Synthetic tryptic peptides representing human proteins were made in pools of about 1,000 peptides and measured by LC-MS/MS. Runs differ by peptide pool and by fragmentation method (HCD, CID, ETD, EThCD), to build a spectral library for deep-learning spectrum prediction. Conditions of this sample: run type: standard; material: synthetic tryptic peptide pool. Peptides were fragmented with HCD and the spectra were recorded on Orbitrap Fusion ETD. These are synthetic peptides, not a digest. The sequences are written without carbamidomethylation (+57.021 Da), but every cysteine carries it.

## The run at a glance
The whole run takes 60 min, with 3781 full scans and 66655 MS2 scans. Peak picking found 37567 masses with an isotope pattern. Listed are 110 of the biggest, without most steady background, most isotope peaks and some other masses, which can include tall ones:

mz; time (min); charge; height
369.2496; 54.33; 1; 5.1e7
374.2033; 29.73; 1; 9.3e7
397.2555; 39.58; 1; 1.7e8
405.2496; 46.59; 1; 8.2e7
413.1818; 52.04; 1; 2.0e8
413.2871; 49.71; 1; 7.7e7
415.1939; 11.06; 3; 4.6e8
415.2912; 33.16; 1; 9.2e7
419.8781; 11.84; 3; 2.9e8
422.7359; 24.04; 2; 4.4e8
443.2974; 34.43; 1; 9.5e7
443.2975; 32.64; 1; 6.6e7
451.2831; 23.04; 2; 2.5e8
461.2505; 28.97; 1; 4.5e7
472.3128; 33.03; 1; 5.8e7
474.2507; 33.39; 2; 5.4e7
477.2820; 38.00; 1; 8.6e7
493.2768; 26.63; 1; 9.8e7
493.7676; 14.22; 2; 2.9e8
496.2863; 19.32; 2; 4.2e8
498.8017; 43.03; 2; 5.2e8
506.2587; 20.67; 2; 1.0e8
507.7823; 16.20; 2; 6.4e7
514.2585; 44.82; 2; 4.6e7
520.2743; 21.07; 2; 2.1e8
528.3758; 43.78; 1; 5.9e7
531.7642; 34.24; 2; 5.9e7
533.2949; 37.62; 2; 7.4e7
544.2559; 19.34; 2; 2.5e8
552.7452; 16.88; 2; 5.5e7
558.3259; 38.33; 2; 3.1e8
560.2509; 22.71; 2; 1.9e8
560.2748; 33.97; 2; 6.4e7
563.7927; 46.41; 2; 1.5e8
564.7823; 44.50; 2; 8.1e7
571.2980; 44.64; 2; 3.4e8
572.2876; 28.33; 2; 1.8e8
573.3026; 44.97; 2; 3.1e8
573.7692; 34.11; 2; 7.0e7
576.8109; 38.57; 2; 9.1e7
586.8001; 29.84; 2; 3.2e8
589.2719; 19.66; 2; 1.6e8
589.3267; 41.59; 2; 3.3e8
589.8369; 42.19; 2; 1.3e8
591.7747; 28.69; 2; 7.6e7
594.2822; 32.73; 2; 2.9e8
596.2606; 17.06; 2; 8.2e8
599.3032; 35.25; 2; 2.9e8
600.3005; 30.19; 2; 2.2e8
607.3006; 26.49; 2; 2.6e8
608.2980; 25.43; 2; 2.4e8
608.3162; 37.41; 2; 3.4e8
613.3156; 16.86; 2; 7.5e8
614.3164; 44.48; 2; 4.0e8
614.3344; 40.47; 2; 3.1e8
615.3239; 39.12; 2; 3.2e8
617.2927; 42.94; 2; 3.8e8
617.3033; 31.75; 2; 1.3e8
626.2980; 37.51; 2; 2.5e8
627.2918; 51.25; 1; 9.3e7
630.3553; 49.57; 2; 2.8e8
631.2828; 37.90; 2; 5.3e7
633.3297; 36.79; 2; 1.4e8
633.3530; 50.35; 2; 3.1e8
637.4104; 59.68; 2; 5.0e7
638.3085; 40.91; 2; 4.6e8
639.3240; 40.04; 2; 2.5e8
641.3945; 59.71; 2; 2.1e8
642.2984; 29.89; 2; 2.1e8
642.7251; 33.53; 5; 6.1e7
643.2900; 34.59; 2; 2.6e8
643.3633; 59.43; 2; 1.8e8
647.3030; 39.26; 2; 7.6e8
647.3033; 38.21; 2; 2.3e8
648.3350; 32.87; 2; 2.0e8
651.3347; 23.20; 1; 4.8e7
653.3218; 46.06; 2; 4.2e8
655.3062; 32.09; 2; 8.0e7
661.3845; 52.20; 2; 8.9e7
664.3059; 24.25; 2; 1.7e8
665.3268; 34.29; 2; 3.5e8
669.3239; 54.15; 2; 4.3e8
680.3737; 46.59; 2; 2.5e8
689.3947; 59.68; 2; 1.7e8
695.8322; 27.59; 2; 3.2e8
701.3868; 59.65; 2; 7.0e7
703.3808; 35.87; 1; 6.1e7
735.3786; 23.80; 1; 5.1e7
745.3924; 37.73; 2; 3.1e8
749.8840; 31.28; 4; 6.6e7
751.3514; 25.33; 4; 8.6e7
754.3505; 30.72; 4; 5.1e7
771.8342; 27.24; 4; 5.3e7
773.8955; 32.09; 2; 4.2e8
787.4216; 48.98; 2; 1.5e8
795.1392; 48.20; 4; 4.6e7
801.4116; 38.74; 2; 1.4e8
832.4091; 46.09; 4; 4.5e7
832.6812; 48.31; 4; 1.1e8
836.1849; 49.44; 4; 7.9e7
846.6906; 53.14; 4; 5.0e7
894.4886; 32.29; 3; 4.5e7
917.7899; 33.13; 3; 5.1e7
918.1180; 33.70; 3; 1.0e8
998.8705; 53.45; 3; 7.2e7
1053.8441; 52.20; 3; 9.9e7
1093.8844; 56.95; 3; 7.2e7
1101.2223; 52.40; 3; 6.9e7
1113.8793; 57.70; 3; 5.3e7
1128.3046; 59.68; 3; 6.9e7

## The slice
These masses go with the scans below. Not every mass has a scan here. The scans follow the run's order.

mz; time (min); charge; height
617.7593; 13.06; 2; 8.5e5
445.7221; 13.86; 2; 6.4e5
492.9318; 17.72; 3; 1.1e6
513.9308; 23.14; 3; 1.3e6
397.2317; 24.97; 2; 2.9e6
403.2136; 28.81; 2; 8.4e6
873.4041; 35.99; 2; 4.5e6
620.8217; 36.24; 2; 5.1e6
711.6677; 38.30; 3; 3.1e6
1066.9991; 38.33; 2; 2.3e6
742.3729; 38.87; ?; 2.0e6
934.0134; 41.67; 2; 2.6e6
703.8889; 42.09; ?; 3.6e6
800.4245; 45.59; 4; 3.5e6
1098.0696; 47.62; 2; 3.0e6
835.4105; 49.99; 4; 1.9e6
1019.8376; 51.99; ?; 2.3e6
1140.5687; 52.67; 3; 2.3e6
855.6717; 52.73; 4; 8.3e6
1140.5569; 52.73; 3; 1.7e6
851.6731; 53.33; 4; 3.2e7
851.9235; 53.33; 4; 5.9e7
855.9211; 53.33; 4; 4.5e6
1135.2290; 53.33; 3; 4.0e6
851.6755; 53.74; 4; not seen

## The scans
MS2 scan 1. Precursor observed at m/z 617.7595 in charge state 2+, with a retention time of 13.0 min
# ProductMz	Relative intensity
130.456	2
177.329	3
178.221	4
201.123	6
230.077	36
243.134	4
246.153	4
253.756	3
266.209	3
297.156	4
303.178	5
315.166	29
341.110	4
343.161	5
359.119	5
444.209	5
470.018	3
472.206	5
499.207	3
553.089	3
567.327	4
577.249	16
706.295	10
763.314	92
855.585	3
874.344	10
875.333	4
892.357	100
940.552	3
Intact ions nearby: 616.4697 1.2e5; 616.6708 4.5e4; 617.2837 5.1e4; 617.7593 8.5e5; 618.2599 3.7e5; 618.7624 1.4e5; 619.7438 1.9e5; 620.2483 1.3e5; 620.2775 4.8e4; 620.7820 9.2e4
Annotated peaks: y2 246.153, y3 303.178, y5 577.249, y6 706.295, y7 763.314, y8 892.357, b3 230.077, b4 343.161, b5 472.206, y8-H2O 874.344, y8-NH3 875.333, a4 315.166, a5 444.209, internal-IE 243.134
Candidate peptides: {"GGDIEGENCGAR": "99%"}

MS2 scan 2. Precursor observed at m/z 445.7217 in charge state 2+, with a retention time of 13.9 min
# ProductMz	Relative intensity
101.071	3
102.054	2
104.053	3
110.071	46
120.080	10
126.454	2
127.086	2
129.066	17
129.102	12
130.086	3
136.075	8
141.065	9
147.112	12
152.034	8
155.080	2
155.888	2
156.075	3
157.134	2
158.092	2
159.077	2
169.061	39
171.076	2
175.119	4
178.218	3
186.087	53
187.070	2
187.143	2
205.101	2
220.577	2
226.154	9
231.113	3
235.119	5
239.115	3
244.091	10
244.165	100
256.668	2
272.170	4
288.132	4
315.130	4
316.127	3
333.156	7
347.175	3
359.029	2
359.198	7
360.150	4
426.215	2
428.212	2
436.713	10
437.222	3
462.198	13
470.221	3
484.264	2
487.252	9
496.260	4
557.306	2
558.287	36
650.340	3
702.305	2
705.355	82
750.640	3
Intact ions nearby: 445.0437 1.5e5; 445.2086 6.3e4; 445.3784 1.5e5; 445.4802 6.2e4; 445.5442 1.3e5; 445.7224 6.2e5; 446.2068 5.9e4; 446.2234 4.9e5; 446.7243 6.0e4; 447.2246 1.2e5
Annotated peaks: y1 147.112, y2 244.165, y4 487.252, y5 558.287, y6 705.355, b2 186.087, b3 333.156, y1-H2O 129.102, y1-NH3 130.086, y2-H2O 226.154, y4-NH3 470.221, b2-NH3 169.061, b3-NH3 316.127, a2 158.092, precursor-H2O²⁺ 436.713, internal-QD 244.091, internal-AQD 315.130, internal-QFA 347.175, internal-FAQD 462.198, Q immonium 101.071, F immonium 120.080, precursor-H2O²⁺ M+1 437.222
Candidate peptides: {"GQFAQDPK": "99%"}

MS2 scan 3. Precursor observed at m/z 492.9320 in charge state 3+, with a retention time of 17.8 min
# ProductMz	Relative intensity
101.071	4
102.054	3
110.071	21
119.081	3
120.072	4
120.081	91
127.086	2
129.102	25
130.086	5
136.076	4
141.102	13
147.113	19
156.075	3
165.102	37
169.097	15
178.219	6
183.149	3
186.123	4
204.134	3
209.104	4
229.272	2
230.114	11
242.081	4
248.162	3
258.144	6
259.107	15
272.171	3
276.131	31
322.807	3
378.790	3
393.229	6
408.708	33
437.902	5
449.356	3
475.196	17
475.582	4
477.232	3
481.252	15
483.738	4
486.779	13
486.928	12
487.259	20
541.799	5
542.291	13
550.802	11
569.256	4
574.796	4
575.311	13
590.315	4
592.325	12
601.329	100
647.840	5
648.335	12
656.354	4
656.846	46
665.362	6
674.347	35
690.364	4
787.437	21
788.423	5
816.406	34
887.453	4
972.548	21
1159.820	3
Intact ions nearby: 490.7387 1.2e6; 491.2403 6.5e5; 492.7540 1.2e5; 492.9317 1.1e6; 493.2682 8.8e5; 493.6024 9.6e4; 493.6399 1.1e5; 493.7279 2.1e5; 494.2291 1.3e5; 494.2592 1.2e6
Annotated peaks: y1 147.113, y6 674.347, y7 787.437, y9 972.548, y9²⁺ 486.779, y10²⁺ 550.802, y12²⁺ 665.362, b2 276.131, b6 690.364, b11²⁺ 601.329, y1-H2O 129.102, y1-NH3 130.086, y2-H2O 258.144, y6-H2O 656.354, y10-H2O²⁺ 541.799, y10-NH3²⁺ 542.291, b2-NH3 259.107, b7-H2O²⁺ 393.229, b11-H2O²⁺ 592.325, b12-H2O²⁺ 656.846, precursor-H2O³⁺ 486.928, precursor-NH3³⁺ 487.259, internal-GK 186.123, internal-QT 230.114, Q immonium 101.071, E immonium 102.054, F immonium 120.081
Candidate peptides: {"FQTQGKIGNQVEK": "99%"}

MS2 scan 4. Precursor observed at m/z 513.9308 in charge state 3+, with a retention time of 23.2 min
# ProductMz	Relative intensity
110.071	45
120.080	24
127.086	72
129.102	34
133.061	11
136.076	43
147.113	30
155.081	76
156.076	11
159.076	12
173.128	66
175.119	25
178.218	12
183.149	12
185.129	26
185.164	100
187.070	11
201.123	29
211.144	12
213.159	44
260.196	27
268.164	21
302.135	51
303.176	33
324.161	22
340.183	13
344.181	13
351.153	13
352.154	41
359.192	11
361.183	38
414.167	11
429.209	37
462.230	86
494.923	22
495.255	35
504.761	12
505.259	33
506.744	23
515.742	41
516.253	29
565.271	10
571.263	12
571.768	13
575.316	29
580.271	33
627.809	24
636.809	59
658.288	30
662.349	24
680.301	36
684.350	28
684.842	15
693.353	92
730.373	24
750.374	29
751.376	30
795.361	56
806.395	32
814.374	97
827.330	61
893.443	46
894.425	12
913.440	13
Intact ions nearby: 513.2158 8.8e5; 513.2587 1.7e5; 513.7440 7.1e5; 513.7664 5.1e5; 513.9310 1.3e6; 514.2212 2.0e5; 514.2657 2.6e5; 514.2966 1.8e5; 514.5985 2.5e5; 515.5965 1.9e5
Annotated peaks: y1 175.119, y3 361.183, y4 462.230, y5 575.316, y6 662.349, y8 806.395, y9 893.443, y10²⁺ 515.742, y11²⁺ 580.271, y12²⁺ 636.809, y13²⁺ 693.353, y14³⁺ 494.923, b2 155.081, b3 268.164, y10-H2O²⁺ 506.744, y11-H2O²⁺ 571.263, y12-H2O²⁺ 627.809, y13-H2O²⁺ 684.350, y13-NH3²⁺ 684.842, a2 127.086, internal-GSLT 359.192, H immonium 110.071, y14³⁺ M+1 495.255, y11-H2O²⁺ M+1 571.768
Candidate peptides: {"GPLIEHSSGSLTGER": "99%"}

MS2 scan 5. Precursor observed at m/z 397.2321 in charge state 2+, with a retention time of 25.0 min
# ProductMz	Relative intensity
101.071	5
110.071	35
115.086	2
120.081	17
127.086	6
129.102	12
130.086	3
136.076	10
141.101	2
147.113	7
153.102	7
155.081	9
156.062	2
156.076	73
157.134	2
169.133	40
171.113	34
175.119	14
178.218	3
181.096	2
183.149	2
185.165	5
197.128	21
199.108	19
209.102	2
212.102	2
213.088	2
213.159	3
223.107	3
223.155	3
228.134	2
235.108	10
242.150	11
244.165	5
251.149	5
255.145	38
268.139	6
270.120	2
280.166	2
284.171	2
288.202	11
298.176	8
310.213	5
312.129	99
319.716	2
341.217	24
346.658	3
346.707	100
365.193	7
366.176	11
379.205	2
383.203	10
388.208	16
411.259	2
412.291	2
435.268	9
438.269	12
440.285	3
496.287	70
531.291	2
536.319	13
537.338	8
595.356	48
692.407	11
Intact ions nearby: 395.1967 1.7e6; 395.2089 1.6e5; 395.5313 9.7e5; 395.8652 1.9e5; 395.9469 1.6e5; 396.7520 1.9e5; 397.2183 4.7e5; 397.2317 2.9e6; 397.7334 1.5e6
Annotated peaks: y1 156.076, y2 255.145, y3 383.203, y4 496.287, y5 595.356, y6 692.407, y6²⁺ 346.707, b2 199.108, b3 298.176, b4 411.259, y3-H2O 365.193, y3-NH3 366.176, b2-H2O 181.096, b3-H2O 280.166, a2 171.113, internal-PV-CO 169.133, internal-VL-CO 185.165, internal-PV 197.128, internal-VL 213.159, internal-QV 228.134, internal-LQ 242.150, internal-PVL 310.213, internal-VLQ 341.217, internal-PVLQ 438.269, internal-VLQV 440.285, internal-PVLQV 537.338, Q immonium 101.071, H immonium 110.071
Candidate peptides: {"TPVLQVH": "99%"}

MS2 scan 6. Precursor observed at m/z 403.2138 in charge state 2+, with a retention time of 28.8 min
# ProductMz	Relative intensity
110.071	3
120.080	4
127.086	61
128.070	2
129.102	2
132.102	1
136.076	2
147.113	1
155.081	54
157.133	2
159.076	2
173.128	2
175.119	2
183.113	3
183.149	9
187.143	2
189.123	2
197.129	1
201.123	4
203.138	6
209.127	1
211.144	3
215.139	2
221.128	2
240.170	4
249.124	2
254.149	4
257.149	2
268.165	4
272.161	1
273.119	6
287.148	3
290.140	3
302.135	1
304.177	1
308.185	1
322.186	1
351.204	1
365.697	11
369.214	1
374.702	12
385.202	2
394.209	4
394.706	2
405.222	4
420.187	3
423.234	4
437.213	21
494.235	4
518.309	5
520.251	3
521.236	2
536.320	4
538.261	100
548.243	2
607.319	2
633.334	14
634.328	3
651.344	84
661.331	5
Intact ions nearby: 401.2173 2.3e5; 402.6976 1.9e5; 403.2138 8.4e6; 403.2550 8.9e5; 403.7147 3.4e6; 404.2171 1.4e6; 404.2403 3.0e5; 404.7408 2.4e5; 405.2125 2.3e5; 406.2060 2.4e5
Annotated peaks: y3 437.213, y4 538.261, y5 651.344, y6²⁺ 374.702, b2 155.081, b3 268.165, b4 369.214, y2-NH3 273.119, y3-NH3 420.187, y4-H2O 520.251, y4-NH3 521.236, y5-H2O 633.334, y6-H2O²⁺ 365.697, b4-H2O 351.204, a2 127.086, a3 240.170, precursor-H2O²⁺ 394.209, internal-PL-CO 183.149, internal-LT-CO 187.143, internal-LT-H2O 197.129, internal-PL 211.144, internal-LT 215.139, internal-TF-CO 221.128, internal-TF 249.124, internal-FR 304.177, internal-TFR 405.222, internal-LTFR 518.309, F immonium 120.080, precursor-H2O²⁺ M+1 394.706, y5-H2O M+1 634.328
Candidate peptides: {"GPLTFRD": "99%"}

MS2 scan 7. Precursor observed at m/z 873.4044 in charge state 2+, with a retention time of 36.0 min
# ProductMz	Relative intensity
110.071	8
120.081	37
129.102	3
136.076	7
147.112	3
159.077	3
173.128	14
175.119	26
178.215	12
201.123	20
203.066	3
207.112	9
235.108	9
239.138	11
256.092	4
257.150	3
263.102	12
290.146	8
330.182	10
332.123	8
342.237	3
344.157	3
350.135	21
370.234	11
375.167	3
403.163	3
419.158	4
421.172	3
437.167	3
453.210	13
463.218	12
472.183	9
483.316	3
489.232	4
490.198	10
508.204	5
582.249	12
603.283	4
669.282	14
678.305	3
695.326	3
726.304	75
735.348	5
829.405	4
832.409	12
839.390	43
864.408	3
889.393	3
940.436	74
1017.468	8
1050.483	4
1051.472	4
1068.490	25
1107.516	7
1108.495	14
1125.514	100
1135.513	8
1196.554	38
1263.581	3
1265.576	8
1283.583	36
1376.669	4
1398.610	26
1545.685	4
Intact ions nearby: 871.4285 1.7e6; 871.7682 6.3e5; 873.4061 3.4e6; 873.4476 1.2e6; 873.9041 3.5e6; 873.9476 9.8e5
Annotated peaks: y1 175.119, y2 290.146, y3 453.210, y4 582.249, y5 669.282, y6 726.304, y7 839.390, y8 940.436, y9 1068.490, y10 1125.514, y11 1196.554, y12 1283.583, y13 1398.610, y14 1545.685, b2 201.123, b4 463.218, b7 678.305, y9-H2O 1050.483, y9-NH3 1051.472, y10-H2O 1107.516, y10-NH3 1108.495, y12-H2O 1265.576, b3-H2O 330.182, b6-H2O 603.283, b9-H2O 889.393, a2 173.128, precursor-H2O²⁺ 864.408, internal-SA 159.077, internal-DS 203.066, internal-SF-CO 207.112, internal-SF 235.108, internal-FD 263.102, internal-SFD-H2O 332.123, internal-SAGQ 344.157, internal-SFD 350.135, internal-FDSA 421.172, internal-SFDS 437.167, F immonium 120.081, Y immonium 136.076
Candidate peptides: {"LSFDSAGQTLGSEYDR": "99%"}

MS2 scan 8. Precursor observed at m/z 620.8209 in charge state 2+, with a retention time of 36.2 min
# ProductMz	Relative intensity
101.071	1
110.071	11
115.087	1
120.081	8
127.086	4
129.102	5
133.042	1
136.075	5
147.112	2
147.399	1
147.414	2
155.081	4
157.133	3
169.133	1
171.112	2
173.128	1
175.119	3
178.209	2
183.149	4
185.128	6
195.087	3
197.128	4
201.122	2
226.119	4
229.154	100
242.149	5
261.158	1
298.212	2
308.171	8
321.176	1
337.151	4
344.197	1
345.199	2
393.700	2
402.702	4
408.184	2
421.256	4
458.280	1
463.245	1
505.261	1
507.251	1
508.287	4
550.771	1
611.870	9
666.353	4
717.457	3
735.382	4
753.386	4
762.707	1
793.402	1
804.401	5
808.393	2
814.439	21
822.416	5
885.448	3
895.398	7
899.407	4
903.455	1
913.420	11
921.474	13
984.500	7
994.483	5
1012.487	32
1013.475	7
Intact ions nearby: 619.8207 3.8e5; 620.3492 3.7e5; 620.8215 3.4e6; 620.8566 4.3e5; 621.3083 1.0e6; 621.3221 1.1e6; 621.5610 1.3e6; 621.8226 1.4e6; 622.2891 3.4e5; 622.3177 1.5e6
Annotated peaks: y2 229.154, b2 195.087, b3 308.171, b4 421.256, b5 508.287, b7 666.353, b8 753.386, b9 913.420, b10 1012.487, b8-H2O 735.382, b9-H2O 895.398, b10-H2O 994.483, a10 984.500, internal-VP-CO 169.133, internal-LS-CO 173.128, internal-VP 197.128, internal-LS 201.122, H immonium 110.071, C(cam) immonium 133.042, b10 M+1 1013.475
Candidate peptides: {"GHILSGTSCVPL": "99%"}

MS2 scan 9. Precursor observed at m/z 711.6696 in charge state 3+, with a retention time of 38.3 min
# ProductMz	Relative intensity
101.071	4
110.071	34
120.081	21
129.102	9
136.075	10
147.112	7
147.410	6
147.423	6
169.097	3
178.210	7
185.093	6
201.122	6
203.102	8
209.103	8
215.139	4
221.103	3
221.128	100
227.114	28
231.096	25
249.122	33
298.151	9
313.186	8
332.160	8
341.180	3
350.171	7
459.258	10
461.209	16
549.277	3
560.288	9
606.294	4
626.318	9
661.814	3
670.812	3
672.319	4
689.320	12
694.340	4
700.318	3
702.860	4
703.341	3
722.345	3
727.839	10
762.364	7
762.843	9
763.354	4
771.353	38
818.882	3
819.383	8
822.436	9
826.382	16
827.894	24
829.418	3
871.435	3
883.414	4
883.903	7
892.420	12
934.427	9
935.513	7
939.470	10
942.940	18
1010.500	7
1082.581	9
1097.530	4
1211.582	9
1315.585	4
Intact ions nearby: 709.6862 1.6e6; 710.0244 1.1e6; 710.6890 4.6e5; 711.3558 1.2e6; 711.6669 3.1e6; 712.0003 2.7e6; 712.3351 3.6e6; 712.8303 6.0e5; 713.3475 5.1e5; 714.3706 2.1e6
Annotated peaks: y2 227.114, y3 298.151, y4 461.209, y5 560.288, y6 689.320, y7 826.382, y8 939.470, y9 1010.500, y10 1097.530, y10²⁺ 549.277, y11 1211.582, y11²⁺ 606.294, y12²⁺ 670.812, y13²⁺ 727.839, y14²⁺ 771.353, y15²⁺ 827.894, y16²⁺ 892.420, y17²⁺ 942.940, b2 249.122, b3 350.171, y2-H2O 209.103, y12-H2O²⁺ 661.814, y14-NH3²⁺ 762.843, y15-H2O²⁺ 818.882, y15-NH3²⁺ 819.383, y16-H2O²⁺ 883.414, y16-NH3²⁺ 883.903, y17-NH3²⁺ 934.427, b3-H2O 332.160, a2 221.128, internal-LS 201.122, internal-TE-CO 203.102, internal-TE 231.096, H immonium 110.071, F immonium 120.081, Y immonium 136.075, y14-NH3²⁺ M+1 763.354
Candidate peptides: {"TFTELSNENSALHEVYAHA": "99%"}

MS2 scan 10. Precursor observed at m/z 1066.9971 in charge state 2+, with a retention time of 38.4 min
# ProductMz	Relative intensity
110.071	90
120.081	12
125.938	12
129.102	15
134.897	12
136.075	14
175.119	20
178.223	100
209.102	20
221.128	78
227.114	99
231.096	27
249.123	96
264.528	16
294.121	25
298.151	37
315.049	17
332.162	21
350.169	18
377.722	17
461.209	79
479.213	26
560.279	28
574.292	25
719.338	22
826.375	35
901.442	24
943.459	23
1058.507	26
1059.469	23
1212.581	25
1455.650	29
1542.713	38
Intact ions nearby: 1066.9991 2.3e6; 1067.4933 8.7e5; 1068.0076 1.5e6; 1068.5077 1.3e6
Same neutral mass as scan 9, in a different charge state and at about the same time. Shared peaks include that scan's b2, b3, y2, y3, y4, y5 and y7.
Annotated peaks: y2 227.114, y3 298.151, y4 461.209, y5 560.279, y7 826.375, b2 249.123, b3 350.169, b4 479.213, y2-H2O 209.102, b3-H2O 332.162, b5-H2O 574.292, a2 221.128, internal-TE 231.096, H immonium 110.071, F immonium 120.081, Y immonium 136.075
Candidate peptides: {"TFTELSNENSALHEVYAHA": "90%"}

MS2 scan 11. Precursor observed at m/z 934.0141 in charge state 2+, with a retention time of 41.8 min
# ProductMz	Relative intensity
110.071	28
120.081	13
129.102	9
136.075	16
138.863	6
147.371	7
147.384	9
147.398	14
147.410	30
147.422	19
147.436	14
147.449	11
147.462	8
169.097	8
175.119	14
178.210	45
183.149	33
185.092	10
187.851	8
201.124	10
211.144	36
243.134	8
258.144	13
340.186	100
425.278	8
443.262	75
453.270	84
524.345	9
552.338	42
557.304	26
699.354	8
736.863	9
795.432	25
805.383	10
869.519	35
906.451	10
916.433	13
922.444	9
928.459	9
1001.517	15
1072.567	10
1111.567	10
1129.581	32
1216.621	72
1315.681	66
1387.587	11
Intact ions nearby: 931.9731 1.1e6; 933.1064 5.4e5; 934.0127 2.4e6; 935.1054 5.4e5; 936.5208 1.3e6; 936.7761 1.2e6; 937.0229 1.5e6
Annotated peaks: y4 443.262, y5 557.304, y9 1001.517, y10 1072.567, y11 1129.581, y12 1216.621, y13 1315.681, b2 211.144, b3 340.186, b4 453.270, b5 552.338, y1-H2O 129.102, y2-NH3 258.144, y11-H2O 1111.567, a2 183.149, a4 425.278, a5 524.345, internal-PA 169.097, internal-LE 243.134
Candidate peptides: {"PLELVVSGATETLNPAQK": "99%"}

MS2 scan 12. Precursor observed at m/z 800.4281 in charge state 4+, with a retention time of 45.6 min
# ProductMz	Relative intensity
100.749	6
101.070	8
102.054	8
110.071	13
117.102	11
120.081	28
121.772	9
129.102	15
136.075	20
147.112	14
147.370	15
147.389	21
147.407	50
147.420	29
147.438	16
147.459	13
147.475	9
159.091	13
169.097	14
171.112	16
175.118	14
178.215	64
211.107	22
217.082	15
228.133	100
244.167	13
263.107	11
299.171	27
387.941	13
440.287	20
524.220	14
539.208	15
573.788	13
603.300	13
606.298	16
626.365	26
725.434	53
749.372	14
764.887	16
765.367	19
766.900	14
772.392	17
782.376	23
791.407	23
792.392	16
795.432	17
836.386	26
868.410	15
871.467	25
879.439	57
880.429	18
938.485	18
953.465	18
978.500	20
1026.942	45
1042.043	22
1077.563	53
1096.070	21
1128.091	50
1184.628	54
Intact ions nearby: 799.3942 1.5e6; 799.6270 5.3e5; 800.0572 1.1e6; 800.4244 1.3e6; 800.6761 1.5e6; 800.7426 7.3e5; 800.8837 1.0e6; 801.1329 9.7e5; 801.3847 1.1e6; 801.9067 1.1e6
Annotated peaks: y1 175.118, y7 792.392, y8 879.439, y9 978.500, y15²⁺ 795.432, y19²⁺ 1042.043, y20²⁺ 1077.563, y21²⁺ 1128.091, y22²⁺ 1184.628, y24³⁺ 871.467, b2 228.133, b3 299.171, b2-NH3 211.107, Q immonium 101.070, E immonium 102.054, H immonium 110.071, y8 M+1 880.429
Candidate peptides: {"VQAASEMLLTAVQEHGAKLEIVSSM[Oxidation]AQAIR via the M+1 peak": "90%"}

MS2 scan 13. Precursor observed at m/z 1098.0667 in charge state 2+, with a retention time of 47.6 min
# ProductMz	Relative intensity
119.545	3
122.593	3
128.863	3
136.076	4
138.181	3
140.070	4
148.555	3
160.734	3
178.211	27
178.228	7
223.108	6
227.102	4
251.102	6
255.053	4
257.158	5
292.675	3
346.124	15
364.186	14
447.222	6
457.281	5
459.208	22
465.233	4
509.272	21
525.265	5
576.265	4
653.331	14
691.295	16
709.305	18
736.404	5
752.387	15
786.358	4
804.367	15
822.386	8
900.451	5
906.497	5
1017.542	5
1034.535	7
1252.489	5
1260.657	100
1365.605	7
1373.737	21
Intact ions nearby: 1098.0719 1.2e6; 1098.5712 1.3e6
Annotated peaks: y4 509.272, y6 736.404, y8 906.497, y11 1260.657, y12 1373.737, b2 251.102, b3 364.186, b4 465.233, b6 709.305, b7 822.386, y2-H2O 257.158, y9-NH3 1017.542, b4-H2O 447.222, b5-H2O 576.265, b6-H2O 691.295, b7-H2O 804.367, a2 223.108, internal-PE 227.102, internal-TED 346.124, internal-LTED 459.208, internal-PEQGL 525.265, internal-PEQGLQ 653.331, Y immonium 136.076
Candidate peptides: {"SYLTEDILPEQGLQVSFQK": "99%"}

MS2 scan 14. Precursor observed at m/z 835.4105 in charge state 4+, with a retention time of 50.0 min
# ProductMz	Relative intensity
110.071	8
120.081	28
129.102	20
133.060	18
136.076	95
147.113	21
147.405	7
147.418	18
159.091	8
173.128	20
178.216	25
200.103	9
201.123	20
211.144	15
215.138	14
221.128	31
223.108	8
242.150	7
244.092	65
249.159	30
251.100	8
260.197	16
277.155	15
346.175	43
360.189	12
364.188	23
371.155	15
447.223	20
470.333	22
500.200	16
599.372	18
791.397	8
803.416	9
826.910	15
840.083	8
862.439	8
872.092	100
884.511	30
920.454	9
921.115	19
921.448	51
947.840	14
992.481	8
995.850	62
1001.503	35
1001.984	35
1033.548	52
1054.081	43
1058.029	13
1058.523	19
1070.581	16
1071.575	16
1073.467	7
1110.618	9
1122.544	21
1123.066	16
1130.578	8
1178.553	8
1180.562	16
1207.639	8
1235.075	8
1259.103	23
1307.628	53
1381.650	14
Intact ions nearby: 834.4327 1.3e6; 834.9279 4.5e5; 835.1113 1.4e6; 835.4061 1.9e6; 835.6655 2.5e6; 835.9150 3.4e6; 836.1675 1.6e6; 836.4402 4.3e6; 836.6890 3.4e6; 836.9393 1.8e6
Annotated peaks: y1 147.113, y2 260.197, y4 470.333, y5 599.372, y8 884.511, y9 1070.581, y10 1207.639, y14²⁺ 862.439, y16²⁺ 1001.503, y17²⁺ 1058.029, y18²⁺ 1122.544, y21²⁺ 1259.103, y22²⁺ 1307.628, y22³⁺ 872.092, y25³⁺ 992.481, b2 251.100, b3 364.188, b17²⁺ 1001.984, y1-H2O 129.102, b3-H2O 346.175, b4-H2O 447.223, a2 223.108, internal-LP 211.144, internal-LT 215.138, internal-YL-CO 249.159, internal-YL 277.155, internal-PSAD 371.155, internal-PSADE 500.200, H immonium 110.071, F immonium 120.081, Y immonium 136.076, W immonium 159.091, y17²⁺ M+1 1058.523, y9 M+1 1071.575
Candidate peptides: {"SYLTFLPSADEIYDCKVEHWGLDEPLLK": "99%"}

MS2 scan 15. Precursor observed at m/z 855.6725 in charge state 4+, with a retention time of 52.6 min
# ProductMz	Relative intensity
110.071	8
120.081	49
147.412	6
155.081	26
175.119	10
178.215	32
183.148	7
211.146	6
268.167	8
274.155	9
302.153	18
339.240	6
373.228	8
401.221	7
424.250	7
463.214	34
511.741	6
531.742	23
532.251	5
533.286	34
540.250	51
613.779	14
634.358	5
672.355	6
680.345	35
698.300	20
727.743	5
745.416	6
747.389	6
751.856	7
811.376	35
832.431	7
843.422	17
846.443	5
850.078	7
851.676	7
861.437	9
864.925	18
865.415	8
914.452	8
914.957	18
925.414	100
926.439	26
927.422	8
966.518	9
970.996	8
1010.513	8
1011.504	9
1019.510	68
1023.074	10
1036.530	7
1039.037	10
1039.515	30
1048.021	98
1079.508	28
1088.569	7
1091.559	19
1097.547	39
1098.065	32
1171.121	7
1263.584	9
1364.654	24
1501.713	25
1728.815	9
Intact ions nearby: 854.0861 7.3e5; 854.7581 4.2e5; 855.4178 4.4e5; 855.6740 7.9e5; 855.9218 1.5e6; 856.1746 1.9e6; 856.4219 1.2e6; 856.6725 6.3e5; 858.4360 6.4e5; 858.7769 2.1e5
Annotated peaks: y1 175.119, y4 533.286, y5 680.345, y6 843.422, y8 1091.559, y10 1263.584, y11 1364.654, y12 1501.713, y14 1728.815, y14²⁺ 864.925, y15²⁺ 914.452, y16²⁺ 970.996, y17²⁺ 1019.510, y18²⁺ 1048.021, y19²⁺ 1097.547, y20²⁺ 1171.121, y22³⁺ 832.431, b6 698.300, b7 811.376, b8 925.414, b8²⁺ 463.214, b9²⁺ 511.741, b10 1079.508, b10²⁺ 540.250, b11²⁺ 613.779, b16²⁺ 846.443, y17-H2O²⁺ 1010.513, y18-H2O²⁺ 1039.037, y18-NH3²⁺ 1039.515, y19-H2O²⁺ 1088.569, b7-CH4SO 747.389, b8-CH4SO 861.437, b10-NH3²⁺ 531.742, internal-PG 155.081, internal-PL-CO 183.148, internal-PL 211.146, internal-GPL 268.167, internal-PGF 302.153, internal-PGFV 401.221, internal-PLVN 424.250, H immonium 110.071, F immonium 120.081, b10-NH3²⁺ M+1 532.251, y14²⁺ M+1 865.415, y19²⁺ M+1 1098.065
Candidate peptides: {"M[Oxidation]GEHNLLNPGFVGPLVNIHTGDTFYFPNFR": "99%"}

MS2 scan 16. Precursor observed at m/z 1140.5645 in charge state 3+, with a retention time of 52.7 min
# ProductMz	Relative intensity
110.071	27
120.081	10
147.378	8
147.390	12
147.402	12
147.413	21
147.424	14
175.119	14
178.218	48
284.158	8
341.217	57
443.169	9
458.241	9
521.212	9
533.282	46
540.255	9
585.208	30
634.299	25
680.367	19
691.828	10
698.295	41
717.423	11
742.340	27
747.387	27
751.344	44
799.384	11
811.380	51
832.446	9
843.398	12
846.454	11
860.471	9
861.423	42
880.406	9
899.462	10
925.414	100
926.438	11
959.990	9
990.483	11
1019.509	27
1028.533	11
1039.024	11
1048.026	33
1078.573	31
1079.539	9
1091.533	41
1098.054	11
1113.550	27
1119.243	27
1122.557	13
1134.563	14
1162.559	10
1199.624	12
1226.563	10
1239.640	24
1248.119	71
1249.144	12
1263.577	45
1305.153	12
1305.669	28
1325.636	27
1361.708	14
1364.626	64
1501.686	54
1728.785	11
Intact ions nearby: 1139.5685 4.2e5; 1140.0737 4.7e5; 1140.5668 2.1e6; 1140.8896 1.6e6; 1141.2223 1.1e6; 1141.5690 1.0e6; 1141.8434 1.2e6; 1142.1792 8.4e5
Same neutral mass as scan 15, at another charge and at about the same time. Shared peaks include scan 15's y1, y4, y10, y11, y12, y14, y17²⁺ and y18²⁺.
Annotated peaks: y1 175.119, y4 533.282, y5 680.367, y6 843.398, y7 990.483, y8 1091.533, y10 1263.577, y11 1364.626, y12 1501.686, y12²⁺ 751.344, y14 1728.785, y17²⁺ 1019.509, y18²⁺ 1048.026, y21²⁺ 1199.624, y22²⁺ 1248.119, y23²⁺ 1305.153, y24²⁺ 1361.708, b5 585.208, b6 698.295, b7 811.380, b8 925.414, b10²⁺ 540.255, b11 1226.563, b12 1325.636, b13²⁺ 691.828, b18²⁺ 959.990, b19²⁺ 1028.533, y12-H2O²⁺ 742.340, y13-NH3²⁺ 799.384, y18-H2O²⁺ 1039.024, y20-NH3²⁺ 1162.559, y22-NH3²⁺ 1239.640, b5-CH4SO 521.212, b6-CH4SO 634.299, b7-CH4SO 747.387, b8-CH4SO 861.423, precursor-H2O³⁺ 1134.563, internal-NLL 341.217, internal-PGFVG 458.241, H immonium 110.071, F immonium 120.081, y23²⁺ M+1 1305.669
Candidate peptides: {"M[Oxidation]GEHNLLNPGFVGPLVNIHTGDTFYFPNFR": "99%"}

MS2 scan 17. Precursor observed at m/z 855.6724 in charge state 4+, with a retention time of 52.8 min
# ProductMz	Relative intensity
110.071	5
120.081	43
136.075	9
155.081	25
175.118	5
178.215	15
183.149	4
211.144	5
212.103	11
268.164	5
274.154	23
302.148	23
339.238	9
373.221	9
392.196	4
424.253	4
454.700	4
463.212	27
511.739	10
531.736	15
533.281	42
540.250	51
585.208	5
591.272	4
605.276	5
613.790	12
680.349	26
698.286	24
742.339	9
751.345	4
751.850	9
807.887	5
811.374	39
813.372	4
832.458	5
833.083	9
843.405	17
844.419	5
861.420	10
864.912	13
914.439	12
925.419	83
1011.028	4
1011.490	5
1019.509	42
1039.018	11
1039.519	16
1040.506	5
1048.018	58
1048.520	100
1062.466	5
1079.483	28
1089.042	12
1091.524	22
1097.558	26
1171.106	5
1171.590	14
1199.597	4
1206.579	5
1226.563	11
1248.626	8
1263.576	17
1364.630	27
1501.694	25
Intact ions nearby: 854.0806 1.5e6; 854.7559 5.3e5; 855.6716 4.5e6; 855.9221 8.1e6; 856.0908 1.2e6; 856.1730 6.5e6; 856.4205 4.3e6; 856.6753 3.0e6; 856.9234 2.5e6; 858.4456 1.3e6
The same precursor as scan 15 and at about the same time. Shared peaks include that scan's y11, y12, y14²⁺, y15²⁺, y17²⁺, y18²⁺, y19²⁺ and y20²⁺.
Annotated peaks: y1 175.118, y4 533.281, y5 680.349, y6 843.405, y8 1091.524, y10 1263.576, y11 1364.630, y12 1501.694, y12²⁺ 751.345, y13²⁺ 807.887, y14²⁺ 864.912, y15²⁺ 914.439, y17²⁺ 1019.509, y18²⁺ 1048.018, y19²⁺ 1097.558, y20²⁺ 1171.106, y21²⁺ 1199.597, b5 585.208, b6 698.286, b7 811.374, b8 925.419, b8²⁺ 463.212, b9²⁺ 511.739, b10 1079.483, b10²⁺ 540.250, b11 1226.563, b11²⁺ 613.790, y12-H2O²⁺ 742.339, y18-H2O²⁺ 1039.018, y18-NH3²⁺ 1039.519, y19-NH3²⁺ 1089.042, b8-CH4SO 861.420, b8-NH3²⁺ 454.700, b10-NH3 1062.466, b10-NH3²⁺ 531.736, b11-NH3²⁺ 605.276, internal-PG 155.081, internal-PL-CO 183.149, internal-PL 211.144, internal-NP 212.103, internal-GPL 268.164, internal-PGF 302.148, internal-PLVN 424.253, H immonium 110.071, F immonium 120.081, Y immonium 136.075, y6 M+1 844.419, y18²⁺ M+1 1048.520
Candidate peptides: {"M[Oxidation]GEHNLLNPGFVGPLVNIHTGDTFYFPNFR": "99%"}

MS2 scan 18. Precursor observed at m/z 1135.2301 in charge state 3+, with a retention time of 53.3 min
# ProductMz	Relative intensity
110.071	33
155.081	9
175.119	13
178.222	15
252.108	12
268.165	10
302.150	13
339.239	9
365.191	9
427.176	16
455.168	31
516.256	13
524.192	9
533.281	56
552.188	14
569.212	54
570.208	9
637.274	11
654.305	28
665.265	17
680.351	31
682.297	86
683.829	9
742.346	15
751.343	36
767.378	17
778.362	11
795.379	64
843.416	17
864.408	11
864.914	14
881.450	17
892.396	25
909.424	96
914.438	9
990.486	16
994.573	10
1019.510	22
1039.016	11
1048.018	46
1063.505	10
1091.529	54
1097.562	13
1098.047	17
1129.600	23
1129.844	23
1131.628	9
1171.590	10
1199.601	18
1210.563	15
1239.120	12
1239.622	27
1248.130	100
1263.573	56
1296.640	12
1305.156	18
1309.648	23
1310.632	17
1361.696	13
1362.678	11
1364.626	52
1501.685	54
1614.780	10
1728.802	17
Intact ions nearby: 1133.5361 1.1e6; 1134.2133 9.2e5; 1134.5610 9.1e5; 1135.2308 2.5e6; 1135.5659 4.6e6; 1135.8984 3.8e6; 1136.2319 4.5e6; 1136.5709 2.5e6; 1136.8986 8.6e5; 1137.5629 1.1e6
Against scan 17, this peptide measures about 15.99 Da lighter. The peaks in common include that scan's y12, y12²⁺, y14²⁺, y15²⁺, y17²⁺, y18²⁺, y19²⁺ and y21²⁺. Shifted by that mass: scan 17's b5 to 569.212, b6 to 682.297, b7 to 795.379, b8 to 909.424, b10 to 1063.505.
Annotated peaks: y1 175.119, y4 533.281, y5 680.351, y6 843.416, y7 990.486, y8 1091.529, y10 1263.573, y11 1364.626, y12 1501.685, y12²⁺ 751.343, y13 1614.780, y14 1728.802, y14²⁺ 864.914, y15²⁺ 914.438, y17²⁺ 1019.510, y18²⁺ 1048.018, y19²⁺ 1097.562, y21²⁺ 1199.601, y22²⁺ 1248.130, y23²⁺ 1305.156, y24²⁺ 1361.696, b4 455.168, b5 569.212, b6 682.297, b7 795.379, b8 909.424, b10 1063.505, b11 1210.563, b12 1309.648, b13²⁺ 683.829, b25²⁺ 1362.678, y4-NH3 516.256, y12-H2O²⁺ 742.346, y18-H2O²⁺ 1039.016, y22-H2O²⁺ 1239.120, y22-NH3²⁺ 1239.622, y23-NH3²⁺ 1296.640, b5-NH3 552.188, b6-NH3 665.265, b7-NH3 778.362, b8-NH3 892.396, a4 427.176, a6 654.305, a7 767.378, internal-PG 155.081, internal-HN 252.108, internal-GPL 268.165, internal-PGF 302.150, internal-HNL 365.191, H immonium 110.071, b5 M+1 570.208, y19²⁺ M+1 1098.047, b12 M+1 1310.632
Candidate peptides: {"MGEHNLLNPGFVGPLVNIHTGDTFYFPNFR": "99%"}

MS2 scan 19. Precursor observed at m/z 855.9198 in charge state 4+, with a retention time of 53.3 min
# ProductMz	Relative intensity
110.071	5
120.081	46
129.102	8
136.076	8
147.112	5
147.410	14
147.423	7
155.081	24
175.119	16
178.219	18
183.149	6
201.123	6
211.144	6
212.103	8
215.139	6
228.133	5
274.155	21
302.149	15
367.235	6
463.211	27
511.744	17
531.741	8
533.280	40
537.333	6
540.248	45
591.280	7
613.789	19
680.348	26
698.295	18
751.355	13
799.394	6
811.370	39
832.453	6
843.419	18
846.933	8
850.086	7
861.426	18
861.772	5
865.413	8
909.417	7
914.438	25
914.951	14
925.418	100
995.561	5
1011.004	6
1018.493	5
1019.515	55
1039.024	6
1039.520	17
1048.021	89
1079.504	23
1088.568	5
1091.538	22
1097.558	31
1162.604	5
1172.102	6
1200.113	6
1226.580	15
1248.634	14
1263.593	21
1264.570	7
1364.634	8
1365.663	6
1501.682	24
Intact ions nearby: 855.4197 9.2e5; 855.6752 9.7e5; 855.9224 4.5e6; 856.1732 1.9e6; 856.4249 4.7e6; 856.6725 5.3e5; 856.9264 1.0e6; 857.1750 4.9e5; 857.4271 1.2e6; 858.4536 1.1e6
Annotated peaks: y1 175.119, y4 533.280, y5 680.348, y6 843.419, y8 1091.538, y10 1263.593, y11 1364.634, y12 1501.682, y12²⁺ 751.355, y15²⁺ 914.438, y17²⁺ 1019.515, y18²⁺ 1048.021, y19²⁺ 1097.558, b6 698.295, b7 811.370, b8 925.418, b8²⁺ 463.211, b9²⁺ 511.744, b10 1079.504, b10²⁺ 540.248, b11 1226.580, b11²⁺ 613.789, y13-NH3²⁺ 799.394, y17-NH3²⁺ 1011.004, y18-H2O²⁺ 1039.024, y18-NH3²⁺ 1039.520, y19-H2O²⁺ 1088.568, y20-NH3²⁺ 1162.604, b8-CH4SO 861.426, b10-NH3²⁺ 531.741, b13-NH3 1365.663, internal-PG 155.081, internal-PL-CO 183.149, internal-PL 211.144, internal-NP 212.103, internal-NL 228.133, internal-PGF 302.149, internal-VGPL 367.235, internal-PLVNI 537.333, H immonium 110.071, F immonium 120.081, Y immonium 136.076, y15²⁺ M+1 914.951
Candidate peptides: {"M[Oxidation]GEHNLLNPGFVGPLVNIHTGDTFYFPNFR via the M+1 peak": "85%"}

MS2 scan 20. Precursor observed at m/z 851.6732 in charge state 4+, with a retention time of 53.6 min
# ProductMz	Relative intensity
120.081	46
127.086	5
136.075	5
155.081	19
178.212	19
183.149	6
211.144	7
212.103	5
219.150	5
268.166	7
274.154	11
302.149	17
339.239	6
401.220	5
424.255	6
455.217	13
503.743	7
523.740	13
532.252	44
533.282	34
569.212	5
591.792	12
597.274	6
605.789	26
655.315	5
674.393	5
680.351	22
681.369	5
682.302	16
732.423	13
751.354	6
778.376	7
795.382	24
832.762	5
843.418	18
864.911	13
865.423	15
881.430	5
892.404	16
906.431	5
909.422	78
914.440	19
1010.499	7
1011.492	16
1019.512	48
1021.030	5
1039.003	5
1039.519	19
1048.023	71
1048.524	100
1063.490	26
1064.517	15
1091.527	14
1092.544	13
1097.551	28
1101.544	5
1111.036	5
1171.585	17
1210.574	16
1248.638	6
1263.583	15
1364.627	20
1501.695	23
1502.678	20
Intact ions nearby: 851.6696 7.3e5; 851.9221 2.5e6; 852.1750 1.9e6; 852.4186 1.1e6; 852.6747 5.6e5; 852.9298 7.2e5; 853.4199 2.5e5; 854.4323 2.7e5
The same neutral mass as scan 18, in a different charge state and at about the same time. Shared peaks include that scan's y11, y12, y12²⁺, y14²⁺, y15²⁺, y17²⁺, y18²⁺ and y19²⁺.
Annotated peaks: y4 533.282, y5 680.351, y6 843.418, y8 1091.527, y10 1263.583, y11 1364.627, y12 1501.695, y12²⁺ 751.354, y14²⁺ 864.911, y15²⁺ 914.440, y17²⁺ 1019.512, y18²⁺ 1048.023, y19²⁺ 1097.551, b5 569.212, b6 682.302, b7 795.382, b8 909.422, b8²⁺ 455.217, b9²⁺ 503.743, b10 1063.490, b10²⁺ 532.252, b11 1210.574, b11²⁺ 605.789, b12²⁺ 655.315, y17-H2O²⁺ 1010.499, y18-H2O²⁺ 1039.003, y18-NH3²⁺ 1039.519, b8-NH3 892.404, b10-NH3²⁺ 523.740, b11-NH3²⁺ 597.274, a8 881.430, internal-PG-CO 127.086, internal-PG 155.081, internal-PL-CO 183.149, internal-PL 211.144, internal-NP 212.103, internal-GPL 268.166, internal-PGF 302.149, internal-PGFV 401.220, internal-PLVN 424.255, internal-PLVNIH 674.393, F immonium 120.081, Y immonium 136.075, y14²⁺ M+1 865.423, y18²⁺ M+1 1048.524, y8 M+1 1092.544, y12 M+1 1502.678
Candidate peptides: {"MGEHNLLNPGFVGPLVNIHTGDTFYFPNFR": "99%"}

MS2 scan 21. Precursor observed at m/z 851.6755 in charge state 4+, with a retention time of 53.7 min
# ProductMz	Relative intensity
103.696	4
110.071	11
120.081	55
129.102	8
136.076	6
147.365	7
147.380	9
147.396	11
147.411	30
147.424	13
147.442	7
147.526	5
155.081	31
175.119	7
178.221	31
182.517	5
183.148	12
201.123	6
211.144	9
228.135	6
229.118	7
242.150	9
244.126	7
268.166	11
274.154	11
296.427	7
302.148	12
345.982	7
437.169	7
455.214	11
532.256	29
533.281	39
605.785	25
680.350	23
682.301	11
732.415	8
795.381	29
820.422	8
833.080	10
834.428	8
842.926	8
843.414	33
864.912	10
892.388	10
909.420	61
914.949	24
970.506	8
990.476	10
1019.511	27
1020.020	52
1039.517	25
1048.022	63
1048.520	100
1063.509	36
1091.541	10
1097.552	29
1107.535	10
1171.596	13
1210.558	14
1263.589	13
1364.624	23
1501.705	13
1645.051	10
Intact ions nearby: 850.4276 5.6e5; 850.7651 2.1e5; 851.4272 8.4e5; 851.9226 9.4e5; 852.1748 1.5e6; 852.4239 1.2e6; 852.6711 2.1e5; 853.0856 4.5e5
Same neutral mass as scan 18, in a different charge state and at about the same time. Recurring here: that scan's y8, y10, y11, y12, y14²⁺, y17²⁺, y18²⁺ and y19²⁺.
Annotated peaks: y1 175.119, y4 533.281, y5 680.350, y6 843.414, y7 990.476, y8 1091.541, y10 1263.589, y11 1364.624, y12 1501.705, y14²⁺ 864.912, y17²⁺ 1019.511, y18²⁺ 1048.022, y19²⁺ 1097.552, b6 682.301, b7 795.381, b8 909.420, b8²⁺ 455.214, b10 1063.509, b10²⁺ 532.256, b11 1210.558, b11²⁺ 605.785, y18-NH3²⁺ 1039.517, b4-H2O 437.169, b8-NH3 892.388, internal-PG 155.081, internal-PL-CO 183.148, internal-PL 211.144, internal-NL 228.135, internal-GPL 268.166, internal-PGF 302.148, H immonium 110.071, F immonium 120.081, Y immonium 136.076, y17²⁺ M+1 1020.020, y18²⁺ M+1 1048.520
Candidate peptides: {"MGEHNLLNPGFVGPLVNIHTGDTFYFPNFR": "99%"}

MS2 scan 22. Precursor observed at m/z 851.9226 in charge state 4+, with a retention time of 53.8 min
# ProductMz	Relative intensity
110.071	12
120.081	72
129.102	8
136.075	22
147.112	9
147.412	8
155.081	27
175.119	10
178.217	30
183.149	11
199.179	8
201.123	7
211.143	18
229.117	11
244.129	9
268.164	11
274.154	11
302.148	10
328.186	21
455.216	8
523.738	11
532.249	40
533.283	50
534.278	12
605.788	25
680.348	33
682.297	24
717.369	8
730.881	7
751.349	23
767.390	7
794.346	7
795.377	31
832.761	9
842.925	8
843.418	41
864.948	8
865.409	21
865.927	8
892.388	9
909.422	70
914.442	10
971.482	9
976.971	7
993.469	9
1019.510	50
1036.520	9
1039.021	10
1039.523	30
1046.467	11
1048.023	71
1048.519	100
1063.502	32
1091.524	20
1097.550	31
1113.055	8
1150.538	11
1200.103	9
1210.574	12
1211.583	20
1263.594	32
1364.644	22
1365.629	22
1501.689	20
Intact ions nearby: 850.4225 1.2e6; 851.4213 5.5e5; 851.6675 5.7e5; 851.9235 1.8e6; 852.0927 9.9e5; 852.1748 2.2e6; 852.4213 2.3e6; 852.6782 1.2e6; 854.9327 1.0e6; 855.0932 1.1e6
Annotated peaks: y1 175.119, y4 533.283, y5 680.348, y6 843.418, y8 1091.524, y10 1263.594, y11 1364.644, y12 1501.689, y12²⁺ 751.349, y15²⁺ 914.442, y17²⁺ 1019.510, y18²⁺ 1048.023, y19²⁺ 1097.550, b6 682.297, b7 795.377, b8 909.422, b8²⁺ 455.216, b10 1063.502, b10²⁺ 532.249, b11 1210.574, b11²⁺ 605.788, y18-H2O²⁺ 1039.021, y18-NH3²⁺ 1039.523, b8-NH3 892.388, b10-NH3 1046.467, b10-NH3²⁺ 523.738, a7 767.390, internal-PG 155.081, internal-PL-CO 183.149, internal-PL 211.143, internal-GPL 268.164, internal-PGF 302.148, H immonium 110.071, F immonium 120.081, Y immonium 136.075, y4 M+1 534.278, y18²⁺ M+1 1048.519, b11 M+1 1211.583, y11 M+1 1365.629
Candidate peptides: {"MGEHNLLNPGFVGPLVNIHTGDTFYFPNFR via the M+1 peak": "90%"}

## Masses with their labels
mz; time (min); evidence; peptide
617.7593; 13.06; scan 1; GGDIEGENCGAR
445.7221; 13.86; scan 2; GQFAQDPK
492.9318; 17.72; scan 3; FQTQGKIGNQVEK
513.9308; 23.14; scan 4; GPLIEHSSGSLTGER
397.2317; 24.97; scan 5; TPVLQVH
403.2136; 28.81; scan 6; GPLTFRD
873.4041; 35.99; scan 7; LSFDSAGQTLGSEYDR
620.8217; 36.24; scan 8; GHILSGTSCVPL
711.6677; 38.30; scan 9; TFTELSNENSALHEVYAHA
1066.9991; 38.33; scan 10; TFTELSNENSALHEVYAHA
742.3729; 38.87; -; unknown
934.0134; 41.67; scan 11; PLELVVSGATETLNPAQK
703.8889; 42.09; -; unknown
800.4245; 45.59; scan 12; VQAASEMLLTAVQEHGAKLEIVSSM[Oxidation]AQAIR via the M+1 peak
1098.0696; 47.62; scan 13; SYLTEDILPEQGLQVSFQK
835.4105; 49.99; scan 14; SYLTFLPSADEIYDCKVEHWGLDEPLLK
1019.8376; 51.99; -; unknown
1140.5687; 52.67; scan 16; M[Oxidation]GEHNLLNPGFVGPLVNIHTGDTFYFPNFR
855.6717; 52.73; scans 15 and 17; M[Oxidation]GEHNLLNPGFVGPLVNIHTGDTFYFPNFR
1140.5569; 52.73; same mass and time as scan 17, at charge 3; M[Oxidation]GEHNLLNPGFVGPLVNIHTGDTFYFPNFR
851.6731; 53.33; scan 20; MGEHNLLNPGFVGPLVNIHTGDTFYFPNFR
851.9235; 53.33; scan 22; MGEHNLLNPGFVGPLVNIHTGDTFYFPNFR via the M+1 peak
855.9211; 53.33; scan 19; M[Oxidation]GEHNLLNPGFVGPLVNIHTGDTFYFPNFR via the M+1 peak
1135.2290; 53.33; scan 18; MGEHNLLNPGFVGPLVNIHTGDTFYFPNFR
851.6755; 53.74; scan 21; MGEHNLLNPGFVGPLVNIHTGDTFYFPNFR